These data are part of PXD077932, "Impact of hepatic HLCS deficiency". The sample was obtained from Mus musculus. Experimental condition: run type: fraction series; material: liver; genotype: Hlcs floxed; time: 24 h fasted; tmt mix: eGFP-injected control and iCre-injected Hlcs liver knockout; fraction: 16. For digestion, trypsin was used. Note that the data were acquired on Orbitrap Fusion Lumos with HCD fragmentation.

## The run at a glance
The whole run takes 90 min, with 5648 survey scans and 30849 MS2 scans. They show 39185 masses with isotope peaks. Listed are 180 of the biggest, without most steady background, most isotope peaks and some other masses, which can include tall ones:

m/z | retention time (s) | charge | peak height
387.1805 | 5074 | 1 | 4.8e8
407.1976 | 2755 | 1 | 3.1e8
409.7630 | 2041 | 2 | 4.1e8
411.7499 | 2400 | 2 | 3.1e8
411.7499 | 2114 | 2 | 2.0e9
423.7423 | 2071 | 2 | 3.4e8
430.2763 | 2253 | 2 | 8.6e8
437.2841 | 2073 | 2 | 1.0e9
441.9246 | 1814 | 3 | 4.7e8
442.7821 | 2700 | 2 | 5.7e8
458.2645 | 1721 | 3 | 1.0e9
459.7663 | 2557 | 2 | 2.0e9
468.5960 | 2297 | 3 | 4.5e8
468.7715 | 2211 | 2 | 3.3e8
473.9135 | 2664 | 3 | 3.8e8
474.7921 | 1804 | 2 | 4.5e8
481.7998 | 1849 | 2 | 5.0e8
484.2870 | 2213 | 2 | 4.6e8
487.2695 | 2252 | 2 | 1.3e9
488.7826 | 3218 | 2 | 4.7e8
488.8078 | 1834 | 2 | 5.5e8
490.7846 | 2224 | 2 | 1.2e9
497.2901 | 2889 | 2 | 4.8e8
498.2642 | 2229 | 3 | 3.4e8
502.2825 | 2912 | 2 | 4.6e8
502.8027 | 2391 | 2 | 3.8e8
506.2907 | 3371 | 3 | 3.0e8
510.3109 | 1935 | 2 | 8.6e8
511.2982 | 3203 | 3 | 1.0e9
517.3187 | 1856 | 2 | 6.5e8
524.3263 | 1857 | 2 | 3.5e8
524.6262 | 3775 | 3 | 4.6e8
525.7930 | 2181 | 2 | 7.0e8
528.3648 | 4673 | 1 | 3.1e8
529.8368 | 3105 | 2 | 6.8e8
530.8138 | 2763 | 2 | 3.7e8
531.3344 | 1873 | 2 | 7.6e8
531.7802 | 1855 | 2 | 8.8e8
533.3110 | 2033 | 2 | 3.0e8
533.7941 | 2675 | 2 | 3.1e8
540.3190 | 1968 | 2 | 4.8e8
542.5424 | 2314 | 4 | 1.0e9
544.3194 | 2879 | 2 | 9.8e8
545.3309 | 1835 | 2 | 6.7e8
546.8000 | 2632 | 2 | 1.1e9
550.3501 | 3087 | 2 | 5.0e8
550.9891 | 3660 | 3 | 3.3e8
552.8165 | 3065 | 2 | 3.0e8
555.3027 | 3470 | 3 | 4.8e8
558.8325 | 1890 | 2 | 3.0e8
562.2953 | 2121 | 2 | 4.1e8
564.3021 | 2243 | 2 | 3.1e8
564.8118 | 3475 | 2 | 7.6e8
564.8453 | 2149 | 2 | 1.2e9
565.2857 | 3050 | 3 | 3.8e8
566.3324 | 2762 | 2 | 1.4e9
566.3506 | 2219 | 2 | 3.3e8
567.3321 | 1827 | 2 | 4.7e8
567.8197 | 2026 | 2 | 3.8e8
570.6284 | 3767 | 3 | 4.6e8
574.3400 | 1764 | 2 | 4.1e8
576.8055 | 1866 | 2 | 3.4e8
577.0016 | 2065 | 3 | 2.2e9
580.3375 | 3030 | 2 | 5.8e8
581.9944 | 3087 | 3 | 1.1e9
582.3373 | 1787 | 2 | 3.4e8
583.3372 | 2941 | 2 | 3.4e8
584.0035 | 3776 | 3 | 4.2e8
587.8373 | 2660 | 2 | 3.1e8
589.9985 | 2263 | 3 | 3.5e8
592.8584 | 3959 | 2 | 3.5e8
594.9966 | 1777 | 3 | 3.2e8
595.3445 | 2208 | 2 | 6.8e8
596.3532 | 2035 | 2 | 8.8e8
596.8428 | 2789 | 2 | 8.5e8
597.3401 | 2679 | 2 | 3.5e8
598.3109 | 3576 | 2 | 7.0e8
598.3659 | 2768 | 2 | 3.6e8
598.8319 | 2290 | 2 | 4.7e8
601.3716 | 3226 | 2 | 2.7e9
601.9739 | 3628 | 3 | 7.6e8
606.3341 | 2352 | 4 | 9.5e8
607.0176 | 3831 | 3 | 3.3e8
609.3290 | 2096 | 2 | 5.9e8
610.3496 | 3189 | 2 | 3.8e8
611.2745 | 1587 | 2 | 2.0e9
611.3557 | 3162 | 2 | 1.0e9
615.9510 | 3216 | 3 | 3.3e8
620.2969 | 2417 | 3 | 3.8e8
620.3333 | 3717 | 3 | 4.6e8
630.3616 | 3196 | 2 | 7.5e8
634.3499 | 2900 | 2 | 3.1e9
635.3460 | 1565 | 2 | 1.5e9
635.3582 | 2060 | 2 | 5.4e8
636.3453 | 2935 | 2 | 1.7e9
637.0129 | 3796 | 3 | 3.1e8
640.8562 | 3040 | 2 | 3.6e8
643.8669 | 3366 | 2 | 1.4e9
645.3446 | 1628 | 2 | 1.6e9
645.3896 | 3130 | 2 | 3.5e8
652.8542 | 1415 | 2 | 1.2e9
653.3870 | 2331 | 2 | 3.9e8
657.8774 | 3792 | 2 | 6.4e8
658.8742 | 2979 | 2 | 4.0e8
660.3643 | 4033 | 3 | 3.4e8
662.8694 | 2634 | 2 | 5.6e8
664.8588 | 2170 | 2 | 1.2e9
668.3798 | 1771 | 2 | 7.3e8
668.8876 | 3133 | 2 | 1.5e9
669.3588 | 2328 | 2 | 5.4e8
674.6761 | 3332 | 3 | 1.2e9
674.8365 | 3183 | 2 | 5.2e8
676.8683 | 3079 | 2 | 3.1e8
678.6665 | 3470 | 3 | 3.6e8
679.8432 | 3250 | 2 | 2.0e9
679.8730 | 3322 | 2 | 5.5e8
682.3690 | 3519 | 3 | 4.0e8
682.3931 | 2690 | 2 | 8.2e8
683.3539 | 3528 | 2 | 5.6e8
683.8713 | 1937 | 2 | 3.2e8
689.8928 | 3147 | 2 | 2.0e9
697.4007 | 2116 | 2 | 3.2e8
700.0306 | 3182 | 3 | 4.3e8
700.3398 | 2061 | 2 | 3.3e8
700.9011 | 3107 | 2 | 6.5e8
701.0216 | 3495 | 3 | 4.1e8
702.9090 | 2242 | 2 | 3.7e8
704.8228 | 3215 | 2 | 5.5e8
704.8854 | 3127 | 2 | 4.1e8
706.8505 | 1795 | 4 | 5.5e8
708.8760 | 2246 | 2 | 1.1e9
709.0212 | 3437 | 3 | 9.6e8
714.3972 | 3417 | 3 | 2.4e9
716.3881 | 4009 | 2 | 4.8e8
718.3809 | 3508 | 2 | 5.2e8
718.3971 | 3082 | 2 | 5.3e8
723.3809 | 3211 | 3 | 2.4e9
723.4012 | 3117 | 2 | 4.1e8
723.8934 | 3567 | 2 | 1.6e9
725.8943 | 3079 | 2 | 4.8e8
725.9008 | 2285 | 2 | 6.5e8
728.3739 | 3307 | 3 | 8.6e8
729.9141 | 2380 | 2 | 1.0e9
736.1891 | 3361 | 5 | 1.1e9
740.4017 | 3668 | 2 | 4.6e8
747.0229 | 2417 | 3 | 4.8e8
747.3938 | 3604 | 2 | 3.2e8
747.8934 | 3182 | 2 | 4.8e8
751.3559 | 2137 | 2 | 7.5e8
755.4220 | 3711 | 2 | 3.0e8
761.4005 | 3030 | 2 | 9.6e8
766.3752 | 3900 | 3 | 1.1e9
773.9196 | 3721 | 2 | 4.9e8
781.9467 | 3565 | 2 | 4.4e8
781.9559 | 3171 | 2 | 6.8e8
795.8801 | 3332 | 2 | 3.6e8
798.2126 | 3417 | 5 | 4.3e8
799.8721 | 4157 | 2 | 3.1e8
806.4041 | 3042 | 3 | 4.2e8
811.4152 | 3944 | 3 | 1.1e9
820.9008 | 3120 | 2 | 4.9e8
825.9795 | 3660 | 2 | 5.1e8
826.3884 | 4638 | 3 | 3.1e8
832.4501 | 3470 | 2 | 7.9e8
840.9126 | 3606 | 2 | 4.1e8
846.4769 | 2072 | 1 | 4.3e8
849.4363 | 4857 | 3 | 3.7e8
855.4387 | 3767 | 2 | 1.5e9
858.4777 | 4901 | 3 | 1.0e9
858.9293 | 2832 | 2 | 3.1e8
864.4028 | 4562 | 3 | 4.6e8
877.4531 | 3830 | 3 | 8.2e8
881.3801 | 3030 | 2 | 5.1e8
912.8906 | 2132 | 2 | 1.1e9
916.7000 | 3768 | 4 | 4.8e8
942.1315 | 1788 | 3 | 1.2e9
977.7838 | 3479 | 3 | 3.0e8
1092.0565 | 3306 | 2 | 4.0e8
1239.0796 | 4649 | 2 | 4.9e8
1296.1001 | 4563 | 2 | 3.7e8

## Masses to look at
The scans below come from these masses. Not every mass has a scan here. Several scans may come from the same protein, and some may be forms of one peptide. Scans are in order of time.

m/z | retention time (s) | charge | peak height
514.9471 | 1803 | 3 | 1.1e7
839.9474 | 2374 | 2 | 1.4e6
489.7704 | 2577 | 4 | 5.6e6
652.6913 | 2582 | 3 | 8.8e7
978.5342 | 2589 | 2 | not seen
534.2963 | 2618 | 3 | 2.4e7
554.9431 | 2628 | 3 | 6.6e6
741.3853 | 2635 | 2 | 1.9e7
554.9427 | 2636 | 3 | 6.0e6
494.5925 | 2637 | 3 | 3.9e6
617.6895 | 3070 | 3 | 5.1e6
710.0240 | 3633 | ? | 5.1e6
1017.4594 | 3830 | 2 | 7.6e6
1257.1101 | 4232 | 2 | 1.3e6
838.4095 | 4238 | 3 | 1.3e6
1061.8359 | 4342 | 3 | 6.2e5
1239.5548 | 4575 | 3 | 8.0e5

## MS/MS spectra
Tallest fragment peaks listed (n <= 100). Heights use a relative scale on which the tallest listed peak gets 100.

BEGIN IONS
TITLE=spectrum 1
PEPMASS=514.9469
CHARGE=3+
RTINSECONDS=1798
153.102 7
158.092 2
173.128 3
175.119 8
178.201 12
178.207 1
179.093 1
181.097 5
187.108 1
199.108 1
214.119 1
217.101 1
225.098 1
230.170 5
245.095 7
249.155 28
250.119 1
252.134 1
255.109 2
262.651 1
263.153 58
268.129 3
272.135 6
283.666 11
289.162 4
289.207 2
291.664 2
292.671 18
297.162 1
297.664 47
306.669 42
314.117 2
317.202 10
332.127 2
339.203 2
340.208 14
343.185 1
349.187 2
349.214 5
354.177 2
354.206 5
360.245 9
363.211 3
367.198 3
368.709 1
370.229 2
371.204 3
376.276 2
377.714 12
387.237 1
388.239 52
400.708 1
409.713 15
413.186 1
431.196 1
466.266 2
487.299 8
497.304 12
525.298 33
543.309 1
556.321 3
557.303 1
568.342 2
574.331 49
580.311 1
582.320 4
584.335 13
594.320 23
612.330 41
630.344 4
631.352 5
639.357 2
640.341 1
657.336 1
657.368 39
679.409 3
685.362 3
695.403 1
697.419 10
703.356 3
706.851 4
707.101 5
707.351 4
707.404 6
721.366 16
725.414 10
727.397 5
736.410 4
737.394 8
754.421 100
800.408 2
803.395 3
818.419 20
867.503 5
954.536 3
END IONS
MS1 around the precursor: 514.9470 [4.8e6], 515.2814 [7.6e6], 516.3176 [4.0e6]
Candidate: (tmt)-SAHSLPM(ox)SVVNR
Certainty: firm
Source protein: Ferrochelatase, mitochondrial (Fech, P22315)
Ions assigned:
- y1, 175.119
- y2, 289.162
- y4, 487.299
- y5, 574.331
- y6, 721.366
- y7, 818.419
- y7^2+, 409.713
- b1, 317.202
- b2, 388.239
- b3, 525.298
- b3^2+, 263.153
- b4, 612.330
- b4^2+, 306.669
- b5, 725.414
- b5^2+, 363.211
- y1-NH3, 158.092
- y2-NH3, 272.135
- y3-NH3, 371.204
- y5-H2O, 556.321
- y5-NH3, 557.303
- y6-CH4SO, 657.368
- y6-H2O, 703.356
- y7-CH4SO, 754.421
- y7-H2O, 800.408
- y7-CH4SO^2+, 377.714
- y7-H2O^2+, 400.708
- y8-CH4SO, 867.503
- y9-CH4SO, 954.536
- b2-H2O, 370.229
- b4-H2O, 594.320
- b4-H2O^2+, 297.664
- b5-H2O, 707.404
- b5-H2O^2+, 354.206
- a1, 289.207
- a2, 360.245
- a3, 497.304
- a4, 584.335
- a5, 697.419
- int(SV), 187.108
- int(VN), 214.119
- int(PM(ox)-CO), 217.101
- int(HS), 225.098
- int(PM(ox)), 245.095
- int(PM(ox)S-H2O), 314.117
- int(PM(ox)S), 332.127
- int(PM(ox)SV), 431.196
- cleaved tag, 230.170

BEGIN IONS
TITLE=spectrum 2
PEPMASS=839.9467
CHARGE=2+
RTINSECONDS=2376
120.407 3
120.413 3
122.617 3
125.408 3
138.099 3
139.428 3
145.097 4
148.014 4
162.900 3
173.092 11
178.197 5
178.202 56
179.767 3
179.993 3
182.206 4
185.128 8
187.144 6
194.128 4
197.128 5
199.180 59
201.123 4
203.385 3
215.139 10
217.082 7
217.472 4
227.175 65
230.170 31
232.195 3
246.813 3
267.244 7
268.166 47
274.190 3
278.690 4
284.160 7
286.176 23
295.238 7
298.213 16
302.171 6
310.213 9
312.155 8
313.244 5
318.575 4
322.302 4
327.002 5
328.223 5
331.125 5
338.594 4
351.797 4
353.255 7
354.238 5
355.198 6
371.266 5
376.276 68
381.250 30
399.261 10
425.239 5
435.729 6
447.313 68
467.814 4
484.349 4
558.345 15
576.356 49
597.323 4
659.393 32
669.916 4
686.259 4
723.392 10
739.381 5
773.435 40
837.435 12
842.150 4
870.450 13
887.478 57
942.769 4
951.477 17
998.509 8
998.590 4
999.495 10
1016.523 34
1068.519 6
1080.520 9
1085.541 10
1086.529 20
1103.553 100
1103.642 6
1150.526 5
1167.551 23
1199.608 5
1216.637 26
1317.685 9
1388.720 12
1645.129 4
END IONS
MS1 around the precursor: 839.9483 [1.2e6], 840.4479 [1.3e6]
Candidate: ILATLSENNM(ox)EAK(tmt)
Certainty: firm
Source protein: Large ribosomal subunit protein mL46 (Mrpl46, Q9EQI8)
Ions assigned:
- y1, 376.276
- y2, 447.313
- y3, 576.356
- y4, 723.392
- y5, 837.435
- y6, 951.477
- y7, 1080.520
- y8, 1167.551
- b2, 227.175
- b3, 298.213
- b4, 399.261
- y3-H2O, 558.345
- y4-CH4SO, 659.393
- y5-CH4SO, 773.435
- y6-CH4SO, 887.478
- y7-CH4SO, 1016.523
- y8-CH4SO, 1103.553
- y8-NH3, 1150.526
- y9-CH4SO, 1216.637
- y10-CH4SO, 1317.685
- y11-CH4SO, 1388.720
- b4-H2O, 381.250
- a2, 199.180
- a4, 371.266
- int(AT-CO), 145.097
- int(AT), 173.092
- int(LA), 185.128
- int(TL-CO), 187.144
- int(TL-H2O), 197.128
- int(LS), 201.123
- int(TL), 215.139
- int(SE), 217.082
- int(LAT-H2O), 268.166
- int(TLS-H2O), 284.160
- int(LAT), 286.176
- int(TLS), 302.171
- int(SEN), 331.125
- cleaved tag, 230.170

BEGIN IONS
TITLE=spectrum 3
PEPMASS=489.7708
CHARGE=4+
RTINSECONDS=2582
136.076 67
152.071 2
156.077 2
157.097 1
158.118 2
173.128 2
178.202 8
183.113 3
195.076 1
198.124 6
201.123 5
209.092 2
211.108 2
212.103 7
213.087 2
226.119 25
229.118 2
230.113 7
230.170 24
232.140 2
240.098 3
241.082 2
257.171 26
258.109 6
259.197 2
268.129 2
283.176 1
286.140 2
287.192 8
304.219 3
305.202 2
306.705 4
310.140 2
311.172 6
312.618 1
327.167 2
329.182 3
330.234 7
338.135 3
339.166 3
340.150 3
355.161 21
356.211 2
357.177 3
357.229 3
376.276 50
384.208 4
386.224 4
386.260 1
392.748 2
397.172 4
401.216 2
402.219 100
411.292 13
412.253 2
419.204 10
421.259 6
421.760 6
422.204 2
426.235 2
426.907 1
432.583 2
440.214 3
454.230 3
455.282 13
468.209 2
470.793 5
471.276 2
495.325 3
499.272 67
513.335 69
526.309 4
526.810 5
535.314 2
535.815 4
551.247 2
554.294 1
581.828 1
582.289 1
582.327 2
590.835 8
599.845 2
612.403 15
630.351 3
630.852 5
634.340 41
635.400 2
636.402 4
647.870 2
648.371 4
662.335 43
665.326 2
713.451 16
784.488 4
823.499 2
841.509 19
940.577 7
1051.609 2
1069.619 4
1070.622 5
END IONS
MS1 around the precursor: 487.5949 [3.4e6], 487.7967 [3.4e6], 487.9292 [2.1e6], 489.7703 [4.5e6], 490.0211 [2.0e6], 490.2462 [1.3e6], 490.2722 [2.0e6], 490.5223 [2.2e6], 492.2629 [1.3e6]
Candidate: (tmt)-GDPYPQEVGATVHK(tmt)
Certainty: firm
Source protein: Ferrochelatase, mitochondrial (Fech, P22315)
Ions assigned:
- y1, 376.276
- y2, 513.335
- y2^2+, 257.171
- y3, 612.403
- y3^2+, 306.705
- y4, 713.451
- y4^2+, 357.229
- y5, 784.488
- y5^2+, 392.748
- y6, 841.509
- y6^2+, 421.259
- y7, 940.577
- y7^2+, 470.793
- y8, 1069.619
- y8^2+, 535.314
- y10^2+, 647.870
- b1, 287.192
- b2, 402.219
- b3, 499.272
- b4, 662.335
- y2-H2O, 495.325
- y6-H2O, 823.499
- y6-H2O^2+, 412.253
- y8-H2O, 1051.609
- y8-H2O^2+, 526.309
- y9-NH3^2+, 590.835
- b2-H2O, 384.208
- a1, 259.197
- a3, 471.276
- a4, 634.340
- int(VG), 157.097
- int(TV-CO), 173.128
- int(TV-H2O), 183.113
- int(PQ-CO), 198.124
- int(TV), 201.123
- int(EV-H2O), 211.108
- int(GAT-H2O), 212.103
- int(DP), 213.087
- int(PQ), 226.119
- int(EV), 229.118
- int(GAT), 230.113
- int(QE-H2O), 240.098
- int(QE), 258.109
- int(EVG-H2O), 268.129
- int(EVG), 286.140
- int(VGAT), 329.182
- int(QEV-H2O), 339.166
- int(PQE), 355.161
- int(QEV), 357.177
- int(PQEV), 454.230
- int(PQEVGA), 582.289
- immonium Y, 136.076
- cleaved tag, 230.170
- y6^2+ isotope, 421.760
- y8-H2O^2+ isotope, 526.810
- y8 isotope, 1070.622

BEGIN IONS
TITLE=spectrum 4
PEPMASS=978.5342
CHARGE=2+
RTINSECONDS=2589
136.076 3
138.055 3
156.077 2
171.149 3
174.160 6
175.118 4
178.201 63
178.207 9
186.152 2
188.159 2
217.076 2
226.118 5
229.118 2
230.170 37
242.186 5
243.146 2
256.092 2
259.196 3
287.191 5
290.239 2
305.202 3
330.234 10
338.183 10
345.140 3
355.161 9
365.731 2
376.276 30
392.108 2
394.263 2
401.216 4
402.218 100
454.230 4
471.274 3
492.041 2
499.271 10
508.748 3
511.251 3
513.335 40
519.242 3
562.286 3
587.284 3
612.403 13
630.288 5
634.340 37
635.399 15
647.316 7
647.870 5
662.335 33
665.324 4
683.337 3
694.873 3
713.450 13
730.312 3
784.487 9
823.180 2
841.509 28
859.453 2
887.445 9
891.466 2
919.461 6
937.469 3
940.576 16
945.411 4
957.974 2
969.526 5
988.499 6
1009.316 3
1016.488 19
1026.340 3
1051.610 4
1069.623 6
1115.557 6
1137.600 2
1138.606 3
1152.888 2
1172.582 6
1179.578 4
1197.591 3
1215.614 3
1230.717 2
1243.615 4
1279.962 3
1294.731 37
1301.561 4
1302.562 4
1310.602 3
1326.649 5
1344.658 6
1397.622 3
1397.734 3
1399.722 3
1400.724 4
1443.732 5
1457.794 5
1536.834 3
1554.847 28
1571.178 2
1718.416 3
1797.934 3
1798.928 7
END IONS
Same neutral mass as scan 3, at another charge and at about the same time. Recurring here: scan 3's y2, y3, y4, y5, y6, y7, y8 and y10^2+.
Candidate: (tmt)-GDPYPQEVGATVHK(tmt)
Certainty: firm
Source protein: Ferrochelatase, mitochondrial (Fech, P22315)
Ions assigned:
- y1, 376.276
- y2, 513.335
- y3, 612.403
- y4, 713.450
- y5, 784.487
- y6, 841.509
- y7, 940.576
- y8, 1069.623
- y10, 1294.731
- y10^2+, 647.870
- y11, 1457.794
- y12, 1554.847
- b1, 287.191
- b2, 402.218
- b3, 499.271
- b4, 662.335
- b6, 887.445
- b7, 1016.488
- b8, 1115.557
- b9, 1172.582
- b10, 1243.615
- b11, 1344.658
- b12, 1443.732
- y8-H2O, 1051.610
- y12-H2O, 1536.834
- b11-H2O, 1326.649
- a1, 259.196
- a3, 471.274
- a4, 634.340
- a6, 859.453
- a7, 988.499
- a10, 1215.614
- p-H2O^2+, 969.526
- int(PQ), 226.118
- int(EV), 229.118
- int(TVH), 338.183
- int(PQE), 355.161
- int(PQEV), 454.230
- int(PQEVG), 511.251
- immonium Y, 136.076
- cleaved tag, 230.170

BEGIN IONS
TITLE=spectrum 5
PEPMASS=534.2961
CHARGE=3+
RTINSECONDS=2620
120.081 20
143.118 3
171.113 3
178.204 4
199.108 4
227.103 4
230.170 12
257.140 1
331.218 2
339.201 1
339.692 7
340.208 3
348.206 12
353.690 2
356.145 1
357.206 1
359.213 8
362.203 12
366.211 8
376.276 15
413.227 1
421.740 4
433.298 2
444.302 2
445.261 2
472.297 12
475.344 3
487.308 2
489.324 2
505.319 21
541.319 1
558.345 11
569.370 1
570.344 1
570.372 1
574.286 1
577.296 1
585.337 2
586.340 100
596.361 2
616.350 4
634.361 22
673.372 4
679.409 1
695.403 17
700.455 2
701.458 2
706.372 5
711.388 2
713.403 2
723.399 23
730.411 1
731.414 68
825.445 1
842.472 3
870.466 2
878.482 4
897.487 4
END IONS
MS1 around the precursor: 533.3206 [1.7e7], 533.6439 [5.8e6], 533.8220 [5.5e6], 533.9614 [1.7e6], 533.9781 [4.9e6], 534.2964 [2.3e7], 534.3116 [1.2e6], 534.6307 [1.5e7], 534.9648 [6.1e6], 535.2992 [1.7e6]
Candidate: (tmt)-ELNHFPEEK(tmt)
Certainty: firm
Source protein: Ferrochelatase, mitochondrial (Fech, P22315)
Ions assigned:
- y1, 376.276
- y2, 505.319
- y3, 634.361
- y4, 731.414
- y4^2+, 366.211
- y5, 878.482
- b1, 359.213
- b2, 472.297
- b3, 586.340
- b4, 723.399
- b4^2+, 362.203
- b5, 870.466
- y2-H2O, 487.308
- y3-H2O, 616.350
- y4-H2O, 713.403
- y4-H2O^2+, 357.206
- b4-NH3, 706.372
- b4-NH3^2+, 353.690
- a1, 331.218
- a2, 444.302
- a3, 558.345
- a4, 695.403
- a5, 842.472
- int(PE-CO), 199.108
- int(PE), 227.103
- int(PEE), 356.145
- immonium F, 120.081
- cleaved tag, 230.170

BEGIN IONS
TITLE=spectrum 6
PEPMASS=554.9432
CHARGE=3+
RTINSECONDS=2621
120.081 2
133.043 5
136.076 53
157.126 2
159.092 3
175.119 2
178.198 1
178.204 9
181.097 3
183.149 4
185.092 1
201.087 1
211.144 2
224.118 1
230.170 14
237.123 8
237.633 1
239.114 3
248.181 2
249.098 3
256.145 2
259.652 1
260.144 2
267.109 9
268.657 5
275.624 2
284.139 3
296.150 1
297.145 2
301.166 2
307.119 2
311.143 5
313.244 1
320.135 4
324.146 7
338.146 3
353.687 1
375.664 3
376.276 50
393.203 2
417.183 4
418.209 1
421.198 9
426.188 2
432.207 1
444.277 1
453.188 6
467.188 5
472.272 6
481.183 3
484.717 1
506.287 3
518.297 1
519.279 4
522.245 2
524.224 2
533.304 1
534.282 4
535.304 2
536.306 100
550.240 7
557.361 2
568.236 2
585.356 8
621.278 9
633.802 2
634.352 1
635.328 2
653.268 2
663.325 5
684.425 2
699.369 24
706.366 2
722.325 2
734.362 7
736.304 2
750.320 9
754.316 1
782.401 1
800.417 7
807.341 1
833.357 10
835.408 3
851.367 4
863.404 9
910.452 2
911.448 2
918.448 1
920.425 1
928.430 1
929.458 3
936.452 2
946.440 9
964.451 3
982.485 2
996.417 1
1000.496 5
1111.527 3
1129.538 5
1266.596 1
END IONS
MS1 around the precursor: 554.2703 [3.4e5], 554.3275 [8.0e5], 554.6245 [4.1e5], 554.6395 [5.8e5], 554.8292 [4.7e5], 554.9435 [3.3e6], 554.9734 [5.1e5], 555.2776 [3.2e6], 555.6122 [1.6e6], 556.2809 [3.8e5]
Candidate: LPWHEAETYC(cam)K(tmt)
Certainty: firm
Source protein: Macrophage mannose receptor 1 (Mrc1, Q61830)
Ions assigned:
- y1, 376.276
- y2, 536.306
- y2^2+, 268.657
- y3, 699.369
- y4, 800.417
- y5, 929.458
- y6, 1000.496
- y7, 1129.538
- y8, 1266.596
- y8^2+, 633.802
- b2, 211.144
- b4, 534.282
- b5, 663.325
- b6, 734.362
- b7, 863.404
- b7^2+, 432.207
- b8, 964.451
- y2-H2O, 518.297
- y2-NH3, 519.279
- y2-NH3^2+, 260.144
- y4-H2O, 782.401
- y5-H2O, 911.448
- y6-H2O, 982.485
- y7-H2O, 1111.527
- b8-H2O, 946.440
- a2, 183.149
- a4, 506.287
- a5, 635.328
- a6, 706.366
- a7, 835.408
- a8, 936.452
- int(EA), 201.087
- int(HE-CO), 239.114
- int(HE-H2O), 249.098
- int(PW-CO), 256.145
- int(HE), 267.109
- int(PW), 284.139
- int(WH-CO), 296.150
- int(HEA-H2O), 320.135
- int(WH), 324.146
- int(HEA), 338.146
- int(PWH), 421.198
- int(WHE), 453.188
- int(HEAE), 467.188
- int(WHEA), 524.224
- int(PWHE), 550.240
- int(PWHEA), 621.278
- int(PWHEAE), 750.320
- immonium C(cam), 133.043
- immonium Y, 136.076
- immonium W, 159.092
- cleaved tag, 230.170

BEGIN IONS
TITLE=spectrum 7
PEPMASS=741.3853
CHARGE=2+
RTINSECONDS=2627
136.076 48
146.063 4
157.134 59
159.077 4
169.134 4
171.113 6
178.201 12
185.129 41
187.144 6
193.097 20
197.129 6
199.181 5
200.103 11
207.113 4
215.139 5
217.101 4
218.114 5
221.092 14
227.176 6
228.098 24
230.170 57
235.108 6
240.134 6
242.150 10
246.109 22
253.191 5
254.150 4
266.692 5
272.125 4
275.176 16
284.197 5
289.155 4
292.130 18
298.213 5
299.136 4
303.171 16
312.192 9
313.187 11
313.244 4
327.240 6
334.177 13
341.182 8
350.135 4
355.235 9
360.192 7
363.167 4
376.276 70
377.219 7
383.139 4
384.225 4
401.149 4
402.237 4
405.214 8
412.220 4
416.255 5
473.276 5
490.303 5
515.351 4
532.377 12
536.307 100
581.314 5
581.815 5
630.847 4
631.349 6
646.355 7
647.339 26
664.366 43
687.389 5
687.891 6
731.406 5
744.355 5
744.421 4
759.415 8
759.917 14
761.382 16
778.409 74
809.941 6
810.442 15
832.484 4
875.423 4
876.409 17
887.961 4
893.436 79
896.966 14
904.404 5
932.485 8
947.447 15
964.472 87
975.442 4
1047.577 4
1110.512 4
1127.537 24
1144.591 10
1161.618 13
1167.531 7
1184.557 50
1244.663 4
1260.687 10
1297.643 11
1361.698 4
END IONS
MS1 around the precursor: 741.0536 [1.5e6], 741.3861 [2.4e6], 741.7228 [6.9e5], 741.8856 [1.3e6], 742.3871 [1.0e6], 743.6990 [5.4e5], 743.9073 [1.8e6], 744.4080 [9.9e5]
Candidate: ALLGYADNQC(cam)K(tmt)
Certainty: firm
Source protein: Glyoxalase domain-containing protein 4 (Glod4, Q9CPV4)
Ions assigned:
- y1, 376.276
- y2, 536.307
- y3, 664.366
- y4, 778.409
- y5, 893.436
- y6, 964.472
- y7, 1127.537
- y8, 1184.557
- y9, 1297.643
- b2, 185.129
- b3, 298.213
- b4, 355.235
- y3-H2O, 646.355
- y3-NH3, 647.339
- y4-NH3, 761.382
- y5-H2O, 875.423
- y5-NH3, 876.409
- y6-NH3, 947.447
- y7-NH3, 1110.512
- y8-NH3, 1167.531
- a2, 157.134
- a4, 327.240
- int(LG), 171.113
- int(GY-CO), 193.097
- int(LL-CO), 199.181
- int(YA-CO), 207.113
- int(GY), 221.092
- int(LL), 227.176
- int(YA), 235.108
- int(LLG), 284.197
- int(GYA), 292.130
- int(LGY), 334.177
- int(YAD), 350.135
- int(LGYA), 405.214
- immonium Y, 136.076
- cleaved tag, 230.170

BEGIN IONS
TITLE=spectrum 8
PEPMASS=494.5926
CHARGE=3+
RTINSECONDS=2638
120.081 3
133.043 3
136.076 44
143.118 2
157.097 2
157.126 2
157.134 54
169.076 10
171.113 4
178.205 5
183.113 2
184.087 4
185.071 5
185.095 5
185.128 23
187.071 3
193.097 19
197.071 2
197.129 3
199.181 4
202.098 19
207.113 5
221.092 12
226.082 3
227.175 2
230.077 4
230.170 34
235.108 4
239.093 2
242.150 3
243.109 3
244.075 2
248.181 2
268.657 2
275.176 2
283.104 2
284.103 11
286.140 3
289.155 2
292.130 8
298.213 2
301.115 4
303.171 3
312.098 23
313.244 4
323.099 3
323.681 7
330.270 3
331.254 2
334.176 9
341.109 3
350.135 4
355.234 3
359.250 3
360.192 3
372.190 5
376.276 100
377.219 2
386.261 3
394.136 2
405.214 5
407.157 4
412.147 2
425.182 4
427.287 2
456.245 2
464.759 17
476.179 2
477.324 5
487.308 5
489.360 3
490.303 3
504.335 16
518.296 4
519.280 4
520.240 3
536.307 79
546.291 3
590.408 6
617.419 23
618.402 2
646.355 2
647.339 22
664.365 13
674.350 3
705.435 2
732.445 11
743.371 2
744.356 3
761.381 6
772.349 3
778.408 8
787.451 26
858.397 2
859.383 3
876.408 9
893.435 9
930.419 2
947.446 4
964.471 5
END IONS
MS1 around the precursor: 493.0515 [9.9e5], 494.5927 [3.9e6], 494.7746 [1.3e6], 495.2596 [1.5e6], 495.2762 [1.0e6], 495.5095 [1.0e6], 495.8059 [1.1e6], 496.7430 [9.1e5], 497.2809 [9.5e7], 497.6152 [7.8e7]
The same neutral mass as scan 7, at another charge and at about the same time. The peaks in common include scan 7's b3, b4, y1, y2, y3, y4, y5 and y6.
Candidate: ALLGYADNQC(cam)K(tmt)
Certainty: firm
Source protein: Glyoxalase domain-containing protein 4 (Glod4, Q9CPV4)
Ions assigned:
- y1, 376.276
- y2, 536.307
- y2^2+, 268.657
- y3, 664.365
- y4, 778.408
- y5, 893.435
- y6, 964.471
- b2, 185.128
- b3, 298.213
- b4, 355.234
- b5, 518.296
- y1-NH3, 359.250
- y2-NH3, 519.280
- y3-H2O, 646.355
- y3-NH3, 647.339
- y4-NH3, 761.381
- y5-NH3, 876.408
- y6-NH3, 947.446
- a2, 157.134
- a5, 490.303
- int(LG-CO), 143.118
- int(LG), 171.113
- int(AD), 187.071
- int(GY-CO), 193.097
- int(LL-CO), 199.181
- int(YA-CO), 207.113
- int(GY), 221.092
- int(LL), 227.175
- int(DN), 230.077
- int(YA), 235.108
- int(NQ), 243.109
- int(GYA), 292.130
- int(ADN), 301.115
- int(LGY), 334.176
- int(YAD), 350.135
- int(LGYA), 405.214
- int(GYAD), 407.157
- immonium C(cam), 133.043
- immonium Y, 136.076
- cleaved tag, 230.170

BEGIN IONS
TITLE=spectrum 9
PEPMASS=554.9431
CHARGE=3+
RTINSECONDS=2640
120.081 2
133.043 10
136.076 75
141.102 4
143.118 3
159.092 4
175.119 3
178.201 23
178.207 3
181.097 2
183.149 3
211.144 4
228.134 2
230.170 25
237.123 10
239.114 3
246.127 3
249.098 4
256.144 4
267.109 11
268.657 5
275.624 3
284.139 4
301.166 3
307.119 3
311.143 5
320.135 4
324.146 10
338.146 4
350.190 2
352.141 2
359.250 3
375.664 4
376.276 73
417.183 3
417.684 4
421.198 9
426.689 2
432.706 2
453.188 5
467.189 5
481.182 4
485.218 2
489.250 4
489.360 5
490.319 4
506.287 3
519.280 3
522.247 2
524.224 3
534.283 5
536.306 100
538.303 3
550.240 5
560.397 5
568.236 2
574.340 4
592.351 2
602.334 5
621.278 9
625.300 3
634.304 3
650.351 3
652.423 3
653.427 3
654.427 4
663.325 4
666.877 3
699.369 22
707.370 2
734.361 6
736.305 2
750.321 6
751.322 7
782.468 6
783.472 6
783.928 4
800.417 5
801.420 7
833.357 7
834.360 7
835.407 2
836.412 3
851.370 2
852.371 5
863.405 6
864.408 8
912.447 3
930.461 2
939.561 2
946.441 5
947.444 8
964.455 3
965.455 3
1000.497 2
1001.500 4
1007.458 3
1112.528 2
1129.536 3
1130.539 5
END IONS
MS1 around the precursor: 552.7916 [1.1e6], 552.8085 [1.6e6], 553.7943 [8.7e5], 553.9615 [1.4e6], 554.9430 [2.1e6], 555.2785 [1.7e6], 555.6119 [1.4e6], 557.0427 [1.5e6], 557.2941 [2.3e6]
Same precursor as scan 6 and at about the same time. Shared peaks include scan 6's b8, y1, y2, y2^2+, y3, y4, y6 and y7.
Candidate: LPWHEAETYC(cam)K(tmt)
Certainty: firm
Source protein: Macrophage mannose receptor 1 (Mrc1, Q61830)
Ions assigned:
- y1, 376.276
- y2, 536.306
- y2^2+, 268.657
- y3, 699.369
- y3^2+, 350.190
- y4, 800.417
- y6, 1000.497
- y7, 1129.536
- b2, 211.144
- b4, 534.283
- b5, 663.325
- b6, 734.361
- b7, 863.405
- b8, 964.455
- y1-NH3, 359.250
- y2-NH3, 519.280
- b8-H2O, 946.441
- a2, 183.149
- a4, 506.287
- a7, 835.407
- int(HE-CO), 239.114
- int(HE-H2O), 249.098
- int(PW-CO), 256.144
- int(HE), 267.109
- int(PW), 284.139
- int(HEA-H2O), 320.135
- int(WH), 324.146
- int(HEA), 338.146
- int(PWH), 421.198
- int(WHE), 453.188
- int(HEAE), 467.189
- int(WHEA), 524.224
- int(PWHE), 550.240
- int(PWHEA), 621.278
- int(PWHEAE), 750.321
- immonium C(cam), 133.043
- immonium Y, 136.076
- immonium W, 159.092
- cleaved tag, 230.170

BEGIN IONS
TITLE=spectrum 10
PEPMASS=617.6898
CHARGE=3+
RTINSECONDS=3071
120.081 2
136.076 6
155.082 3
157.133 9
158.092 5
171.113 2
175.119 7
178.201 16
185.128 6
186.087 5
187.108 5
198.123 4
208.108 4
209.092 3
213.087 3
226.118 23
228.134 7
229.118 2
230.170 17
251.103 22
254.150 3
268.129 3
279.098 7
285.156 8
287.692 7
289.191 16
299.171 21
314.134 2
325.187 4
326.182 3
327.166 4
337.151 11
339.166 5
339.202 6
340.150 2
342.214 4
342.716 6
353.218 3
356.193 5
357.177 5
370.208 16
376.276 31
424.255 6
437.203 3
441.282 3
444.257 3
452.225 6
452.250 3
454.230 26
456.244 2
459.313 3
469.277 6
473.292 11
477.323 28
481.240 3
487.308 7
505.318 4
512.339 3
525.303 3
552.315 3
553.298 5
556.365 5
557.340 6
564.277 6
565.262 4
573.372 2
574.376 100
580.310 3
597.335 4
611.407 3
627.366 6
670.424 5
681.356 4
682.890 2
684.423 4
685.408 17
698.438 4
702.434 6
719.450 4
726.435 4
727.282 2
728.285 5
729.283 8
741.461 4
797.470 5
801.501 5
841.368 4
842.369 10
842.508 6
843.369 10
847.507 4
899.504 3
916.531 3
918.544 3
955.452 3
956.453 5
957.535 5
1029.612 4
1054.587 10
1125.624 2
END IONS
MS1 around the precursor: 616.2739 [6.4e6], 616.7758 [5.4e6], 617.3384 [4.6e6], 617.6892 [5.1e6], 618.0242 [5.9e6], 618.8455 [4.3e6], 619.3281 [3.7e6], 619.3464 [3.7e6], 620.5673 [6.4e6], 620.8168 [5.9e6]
Candidate: DK(tmt)PGVAPDTALLTPAR
Certainty: good
Source protein: BMP-2-inducible protein kinase (Bmp2k, Q91Z96)
Ions assigned:
- y1, 175.119
- y4, 444.257
- y5, 557.340
- y6, 670.424
- y7, 741.461
- y8, 842.508
- y9, 957.535
- y10, 1054.587
- y11, 1125.624
- b2, 473.292
- b4, 627.366
- b5, 726.435
- b6, 797.470
- y1-NH3, 158.092
- y3-NH3, 326.182
- a5, 698.438
- cleaved tag, 230.170

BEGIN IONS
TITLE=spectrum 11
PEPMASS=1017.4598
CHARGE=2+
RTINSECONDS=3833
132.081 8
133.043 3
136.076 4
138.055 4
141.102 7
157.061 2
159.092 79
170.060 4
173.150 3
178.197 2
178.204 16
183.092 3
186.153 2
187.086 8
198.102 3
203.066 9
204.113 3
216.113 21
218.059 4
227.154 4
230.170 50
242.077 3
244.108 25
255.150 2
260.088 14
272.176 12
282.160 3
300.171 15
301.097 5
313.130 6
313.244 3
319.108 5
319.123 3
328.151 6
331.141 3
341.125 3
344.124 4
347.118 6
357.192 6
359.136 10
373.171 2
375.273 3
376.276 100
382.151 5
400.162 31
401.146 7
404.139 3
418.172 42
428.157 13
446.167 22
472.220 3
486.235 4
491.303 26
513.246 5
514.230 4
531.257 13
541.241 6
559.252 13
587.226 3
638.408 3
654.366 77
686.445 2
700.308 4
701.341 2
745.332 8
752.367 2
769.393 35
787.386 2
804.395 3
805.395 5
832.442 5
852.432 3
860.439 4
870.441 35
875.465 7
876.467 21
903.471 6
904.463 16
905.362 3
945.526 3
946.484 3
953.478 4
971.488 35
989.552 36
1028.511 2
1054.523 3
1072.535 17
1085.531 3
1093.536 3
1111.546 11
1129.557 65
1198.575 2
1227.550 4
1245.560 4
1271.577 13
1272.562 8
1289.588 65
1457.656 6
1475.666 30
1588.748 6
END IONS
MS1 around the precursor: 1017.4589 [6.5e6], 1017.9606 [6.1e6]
Candidate: SDGWLWC(cam)GTTTDYDK(tmt)
Certainty: firm
Source protein: Macrophage mannose receptor 1 (Mrc1, Q61830)
Ions assigned:
- y1, 376.276
- y2, 491.303
- y3, 654.366
- y4, 769.393
- y5, 870.441
- y6, 971.488
- y7, 1072.535
- y8, 1129.557
- y9, 1289.588
- y10, 1475.666
- y11, 1588.748
- b2, 203.066
- b3, 260.088
- b4, 446.167
- b5, 559.252
- b6, 745.332
- b7, 905.362
- y4-NH3, 752.367
- y5-H2O, 852.432
- y6-H2O, 953.478
- y7-H2O, 1054.523
- y8-H2O, 1111.546
- y9-H2O, 1271.577
- y9-NH3, 1272.562
- y10-H2O, 1457.656
- b3-H2O, 242.077
- b4-H2O, 428.157
- b5-H2O, 541.241
- a4, 418.172
- a5, 531.257
- int(GW-CO), 216.113
- int(C(cam)G), 218.059
- int(GW), 244.108
- int(WL-CO), 272.176
- int(WL), 300.171
- int(C(cam)GT-H2O), 301.097
- int(C(cam)GT), 319.108
- int(WC(cam)-CO), 319.123
- int(WC(cam)), 347.118
- int(GWL), 357.192
- int(DGW), 359.136
- int(WC(cam)G), 404.139
- int(DGWL), 472.220
- immonium C(cam), 133.043
- immonium Y, 136.076
- immonium W, 159.092
- cleaved tag, 230.170

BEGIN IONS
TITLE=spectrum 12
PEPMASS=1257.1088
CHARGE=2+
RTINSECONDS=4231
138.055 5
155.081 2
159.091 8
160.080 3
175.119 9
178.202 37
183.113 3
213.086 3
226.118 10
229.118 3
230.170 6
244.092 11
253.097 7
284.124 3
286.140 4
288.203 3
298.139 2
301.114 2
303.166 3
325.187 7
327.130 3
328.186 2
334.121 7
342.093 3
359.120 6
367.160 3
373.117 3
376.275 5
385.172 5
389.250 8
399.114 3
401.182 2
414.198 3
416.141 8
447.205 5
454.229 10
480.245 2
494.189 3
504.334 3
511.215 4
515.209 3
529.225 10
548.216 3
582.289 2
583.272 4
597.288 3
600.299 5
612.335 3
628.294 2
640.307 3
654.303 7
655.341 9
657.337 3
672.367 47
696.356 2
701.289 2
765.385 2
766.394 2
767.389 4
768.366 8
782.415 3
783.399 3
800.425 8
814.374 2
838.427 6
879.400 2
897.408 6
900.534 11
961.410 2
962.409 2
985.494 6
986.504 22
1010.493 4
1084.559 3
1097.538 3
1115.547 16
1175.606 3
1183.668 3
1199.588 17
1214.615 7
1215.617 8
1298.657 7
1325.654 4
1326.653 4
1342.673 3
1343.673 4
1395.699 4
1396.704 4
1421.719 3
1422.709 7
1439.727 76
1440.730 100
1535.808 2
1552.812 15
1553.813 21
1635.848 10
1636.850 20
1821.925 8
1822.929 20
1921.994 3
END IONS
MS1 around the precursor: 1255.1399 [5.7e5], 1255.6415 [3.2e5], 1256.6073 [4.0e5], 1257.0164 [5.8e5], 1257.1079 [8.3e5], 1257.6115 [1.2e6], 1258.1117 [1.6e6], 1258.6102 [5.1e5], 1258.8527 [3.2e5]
Candidate: LGDQDVWM(ox)LPQVEWQPGETLR
Certainty: firm
Source protein: Large ribosomal subunit protein mL46 (Mrpl46, Q9EQI8)
Ions assigned:
- y1, 175.119
- y2, 288.203
- y3, 389.250
- y6, 672.367
- y7, 800.425
- y8, 986.504
- y9, 1115.547
- y10, 1214.615
- y11, 1342.673
- y12, 1439.727
- y13, 1552.812
- b3, 286.140
- b4, 414.198
- b5, 529.225
- b6, 628.294
- b7, 814.374
- b8, 961.410
- y6-NH3, 655.341
- y7-H2O, 782.415
- y7-NH3, 783.399
- y9-H2O, 1097.538
- y11-NH3, 1325.654
- y12-H2O, 1421.719
- y12-NH3, 1422.709
- y14-CH4SO, 1635.848
- y15-CH4SO, 1821.925
- b5-H2O, 511.215
- b8-CH4SO, 897.408
- b9-CH4SO, 1010.493
- a6, 600.299
- int(PGE), 284.124
- int(GDQ), 301.114
- int(PQV), 325.187
- int(DQD), 359.120
- int(PGET), 385.172
- int(DVW), 401.182
- int(GDQD), 416.141
- int(WM(ox)L), 447.205
- int(PQVE), 454.229
- int(DVWM(ox)), 548.216
- int(PQVEW), 640.307
- int(PQVEWQ), 768.366
- immonium W, 159.091
- b8 isotope, 962.409
- y10 isotope, 1215.617
- y11-NH3 isotope, 1326.653
- y11 isotope, 1343.673
- y12 isotope, 1440.730
- y13 isotope, 1553.813

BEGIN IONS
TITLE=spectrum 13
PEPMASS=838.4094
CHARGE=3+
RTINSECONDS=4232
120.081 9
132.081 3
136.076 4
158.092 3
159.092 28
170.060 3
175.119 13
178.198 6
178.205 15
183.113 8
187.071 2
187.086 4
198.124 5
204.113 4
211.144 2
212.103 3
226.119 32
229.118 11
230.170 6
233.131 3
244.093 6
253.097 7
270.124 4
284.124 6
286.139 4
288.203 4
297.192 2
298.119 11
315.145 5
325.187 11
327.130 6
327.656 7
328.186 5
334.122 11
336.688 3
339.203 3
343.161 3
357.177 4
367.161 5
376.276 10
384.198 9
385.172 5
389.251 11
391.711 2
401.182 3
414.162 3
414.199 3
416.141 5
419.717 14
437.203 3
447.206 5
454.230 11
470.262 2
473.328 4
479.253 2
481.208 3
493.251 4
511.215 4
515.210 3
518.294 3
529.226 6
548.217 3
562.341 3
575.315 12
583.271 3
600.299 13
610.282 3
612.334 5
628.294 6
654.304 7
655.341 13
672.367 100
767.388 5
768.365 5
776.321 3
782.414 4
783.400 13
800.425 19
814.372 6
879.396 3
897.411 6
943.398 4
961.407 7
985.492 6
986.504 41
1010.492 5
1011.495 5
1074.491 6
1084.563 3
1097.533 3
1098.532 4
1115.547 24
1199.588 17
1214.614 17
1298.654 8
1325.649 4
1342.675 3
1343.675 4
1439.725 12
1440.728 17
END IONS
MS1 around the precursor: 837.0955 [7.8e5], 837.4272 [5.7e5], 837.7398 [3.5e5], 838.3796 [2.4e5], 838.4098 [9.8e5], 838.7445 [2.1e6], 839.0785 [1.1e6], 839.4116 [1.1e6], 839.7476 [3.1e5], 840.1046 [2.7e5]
Same neutral mass as scan 12, in a different charge state and at about the same time. Shared peaks include that scan's y3, y6, y7, y8, y9, y10, y11 and y12.
Candidate: LGDQDVWM(ox)LPQVEWQPGETLR
Certainty: firm
Source protein: Large ribosomal subunit protein mL46 (Mrpl46, Q9EQI8)
Ions assigned:
- y1, 175.119
- y2, 288.203
- y3, 389.251
- y4, 518.294
- y5, 575.315
- y6, 672.367
- y6^2+, 336.688
- y7, 800.425
- y8, 986.504
- y9, 1115.547
- y10, 1214.614
- y11, 1342.675
- y12, 1439.725
- b3, 286.139
- b4, 414.199
- b5, 529.226
- b6, 628.294
- b7, 814.372
- b8, 961.407
- b9, 1074.491
- y1-NH3, 158.092
- y6-NH3, 655.341
- y7-H2O, 782.414
- y7-NH3, 783.400
- y7-H2O^2+, 391.711
- y9-H2O, 1097.533
- y11-NH3, 1325.649
- b5-H2O, 511.215
- b6-H2O, 610.282
- b8-CH4SO, 897.411
- b8-H2O, 943.398
- b9-CH4SO, 1010.492
- a6, 600.299
- int(GE), 187.071
- int(PQ-CO), 198.124
- int(LP), 211.144
- int(PQ), 226.119
- int(VE), 229.118
- int(DQ), 244.093
- int(PGE), 284.124
- int(WQ), 315.145
- int(PQV), 325.187
- int(WM(ox)), 334.122
- int(LPQ), 339.203
- int(QDV), 343.161
- int(QVE), 357.177
- int(PGET), 385.172
- int(DVW), 401.182
- int(GDQD), 416.141
- int(WM(ox)L), 447.206
- int(PQVE), 454.230
- int(DVWM(ox)), 548.217
- int(PQVEWQ), 768.365
- immonium W, 159.092
- b9-CH4SO isotope, 1011.495
- y9-H2O isotope, 1098.532
- y11 isotope, 1343.675
- y12 isotope, 1440.728

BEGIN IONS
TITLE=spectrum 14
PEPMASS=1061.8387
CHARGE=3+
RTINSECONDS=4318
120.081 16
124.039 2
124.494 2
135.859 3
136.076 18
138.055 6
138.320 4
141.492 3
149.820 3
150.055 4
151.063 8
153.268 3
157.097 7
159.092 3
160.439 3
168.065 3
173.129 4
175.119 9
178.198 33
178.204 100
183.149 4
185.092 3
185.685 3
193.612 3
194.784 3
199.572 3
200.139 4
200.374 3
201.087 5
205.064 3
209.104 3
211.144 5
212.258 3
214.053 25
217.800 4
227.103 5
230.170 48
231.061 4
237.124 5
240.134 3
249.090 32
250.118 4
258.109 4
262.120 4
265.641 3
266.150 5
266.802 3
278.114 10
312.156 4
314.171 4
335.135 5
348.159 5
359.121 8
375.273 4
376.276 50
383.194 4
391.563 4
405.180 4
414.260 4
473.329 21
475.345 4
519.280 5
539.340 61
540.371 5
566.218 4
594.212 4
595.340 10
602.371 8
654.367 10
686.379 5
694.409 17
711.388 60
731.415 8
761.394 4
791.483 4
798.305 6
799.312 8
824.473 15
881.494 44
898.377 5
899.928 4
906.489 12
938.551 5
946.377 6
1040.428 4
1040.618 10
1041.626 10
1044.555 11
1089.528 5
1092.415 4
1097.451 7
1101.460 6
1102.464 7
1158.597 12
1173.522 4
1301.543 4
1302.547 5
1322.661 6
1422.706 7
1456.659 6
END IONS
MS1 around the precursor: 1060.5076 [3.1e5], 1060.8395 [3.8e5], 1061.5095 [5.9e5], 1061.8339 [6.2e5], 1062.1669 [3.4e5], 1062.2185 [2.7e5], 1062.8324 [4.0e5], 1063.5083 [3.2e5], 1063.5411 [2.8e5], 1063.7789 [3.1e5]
Candidate: TM(ox)VGFGPEDDHFVAELTYNYGIGDYK(tmt)
Certainty: good
Source protein: Glyoxalase domain-containing protein 4 (Glod4, Q9CPV4)
Ions assigned:
- y1, 376.276
- y2, 539.340
- y3, 654.367
- y4, 711.388
- y5, 824.473
- y6, 881.494
- y7, 1044.555
- y8, 1158.597
- y10, 1422.706
- b2, 249.090
- b3, 348.159
- b4, 405.180
- b2-CH4SO, 185.092
- int(GFG), 262.120
- int(AEL), 314.171
- int(NYG), 335.135
- int(PEDDH), 594.212
- immonium F, 120.081
- immonium Y, 136.076
- cleaved tag, 230.170

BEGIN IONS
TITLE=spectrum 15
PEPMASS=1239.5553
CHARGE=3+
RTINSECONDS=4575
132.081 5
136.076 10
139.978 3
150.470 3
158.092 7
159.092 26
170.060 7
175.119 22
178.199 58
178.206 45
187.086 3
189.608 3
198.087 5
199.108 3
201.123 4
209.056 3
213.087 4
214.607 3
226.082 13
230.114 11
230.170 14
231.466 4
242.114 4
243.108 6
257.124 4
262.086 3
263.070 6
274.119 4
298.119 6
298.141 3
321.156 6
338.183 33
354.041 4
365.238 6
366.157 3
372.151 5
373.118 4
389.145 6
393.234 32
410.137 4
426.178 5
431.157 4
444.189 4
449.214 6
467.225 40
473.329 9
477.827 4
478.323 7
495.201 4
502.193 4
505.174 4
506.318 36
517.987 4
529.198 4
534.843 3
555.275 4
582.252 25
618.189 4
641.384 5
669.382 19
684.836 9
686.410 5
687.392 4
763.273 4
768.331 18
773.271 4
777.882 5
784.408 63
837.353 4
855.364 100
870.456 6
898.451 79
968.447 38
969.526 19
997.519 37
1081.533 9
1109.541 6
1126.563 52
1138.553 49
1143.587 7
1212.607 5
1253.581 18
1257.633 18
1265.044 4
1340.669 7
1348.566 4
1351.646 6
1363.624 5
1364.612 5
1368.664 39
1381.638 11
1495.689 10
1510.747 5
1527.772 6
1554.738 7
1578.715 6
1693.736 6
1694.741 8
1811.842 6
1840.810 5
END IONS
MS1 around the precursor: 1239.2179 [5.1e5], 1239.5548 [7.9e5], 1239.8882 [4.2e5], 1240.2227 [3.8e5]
Candidate: (tmt)-YIYDNVENQWQEFDM(ox)NQDGLISWDEYR with an M+1 precursor
Certainty: firm
Source protein: Calumenin (Calu, Q6XLQ8)
Ions assigned:
- y1, 175.119
- y2, 338.183
- y3, 467.225
- y4, 582.252
- y5, 768.331
- y6, 855.364
- y7, 968.447
- y8, 1081.533
- y9, 1138.553
- y10, 1253.581
- y11, 1381.638
- y12, 1495.689
- b1, 393.234
- b2, 506.318
- b3, 669.382
- b4, 784.408
- b5, 898.451
- b6, 997.519
- b7, 1126.563
- b9, 1368.664
- b10, 1554.738
- b12, 1811.842
- y1-NH3, 158.092
- y2-NH3, 321.156
- y3-H2O, 449.214
- y6-H2O, 837.353
- y11-H2O, 1363.624
- y11-NH3, 1364.612
- y13-CH4SO, 1578.715
- y14-CH4SO, 1693.736
- y15-CH4SO, 1840.810
- b7-NH3, 1109.541
- b9-NH3, 1351.646
- a1, 365.238
- a2, 478.323
- a3, 641.384
- a5, 870.456
- a6, 969.526
- a9, 1340.669
- int(IS), 201.123
- int(NQ), 243.108
- int(M(ox)N), 262.086
- int(DM(ox)), 263.070
- int(SW), 274.119
- int(ENQ), 372.151
- int(SWD), 389.145
- int(FDM(ox)), 410.137
- int(WQE-H2O), 426.178
- int(WDE), 431.157
- int(WQE), 444.189
- int(DM(ox)NQ), 505.174
- immonium Y, 136.076
- immonium W, 159.092
- cleaved tag, 230.170
- y14-CH4SO isotope, 1694.741

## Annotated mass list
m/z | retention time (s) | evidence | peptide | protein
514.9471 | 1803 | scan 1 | (tmt)-SAHSLPM(ox)SVVNR | Fech
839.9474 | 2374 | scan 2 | ILATLSENNM(ox)EAK(tmt) | Mrpl46
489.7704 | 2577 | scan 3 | (tmt)-GDPYPQEVGATVHK(tmt) | Fech
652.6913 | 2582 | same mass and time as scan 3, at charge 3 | (tmt)-GDPYPQEVGATVHK(tmt) | Fech
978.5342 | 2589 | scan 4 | (tmt)-GDPYPQEVGATVHK(tmt) | Fech
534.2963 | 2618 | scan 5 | (tmt)-ELNHFPEEK(tmt) | Fech
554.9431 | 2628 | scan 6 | LPWHEAETYC(cam)K(tmt) | Mrc1
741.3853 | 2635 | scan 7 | ALLGYADNQC(cam)K(tmt) | Glod4
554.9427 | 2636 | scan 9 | LPWHEAETYC(cam)K(tmt) | Mrc1
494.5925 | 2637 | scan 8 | ALLGYADNQC(cam)K(tmt) | Glod4
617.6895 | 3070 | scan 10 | DK(tmt)PGVAPDTALLTPAR | Bmp2k
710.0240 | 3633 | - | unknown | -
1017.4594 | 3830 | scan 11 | SDGWLWC(cam)GTTTDYDK(tmt) | Mrc1
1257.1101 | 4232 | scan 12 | LGDQDVWM(ox)LPQVEWQPGETLR | Mrpl46
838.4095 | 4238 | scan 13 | LGDQDVWM(ox)LPQVEWQPGETLR | Mrpl46
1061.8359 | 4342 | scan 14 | TM(ox)VGFGPEDDHFVAELTYNYGIGDYK(tmt) | Glod4
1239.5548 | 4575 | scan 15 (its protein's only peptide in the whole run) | (tmt)-YIYDNVENQWQEFDM(ox)NQDGLISWDEYR with an M+1 precursor | Calu (rests on one peptide)

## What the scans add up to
- Scans 1, 3, 4 and 5: 3 peptides of Ferrochelatase, mitochondrial (Fech, P22315). These scans cover residues 243-251 and 260-285 of its 422 residues.
- Scans 2, 12 and 13: 2 peptides of Large ribosomal subunit protein mL46 (Mrpl46, Q9EQI8). These scans cover residues 163-183 and 189-201 of its 283 residues.
- Scans 6, 9 and 11: 2 peptides of Macrophage mannose receptor 1 (Mrc1, Q61830). These scans cover residues 188-202 and 1113-1123 of its 1456 residues.
- Scans 7, 8 and 14: 2 peptides of Glyoxalase domain-containing protein 4 (Glod4, Q9CPV4). These scans cover residues 56-81 and 173-183 of its 298 residues.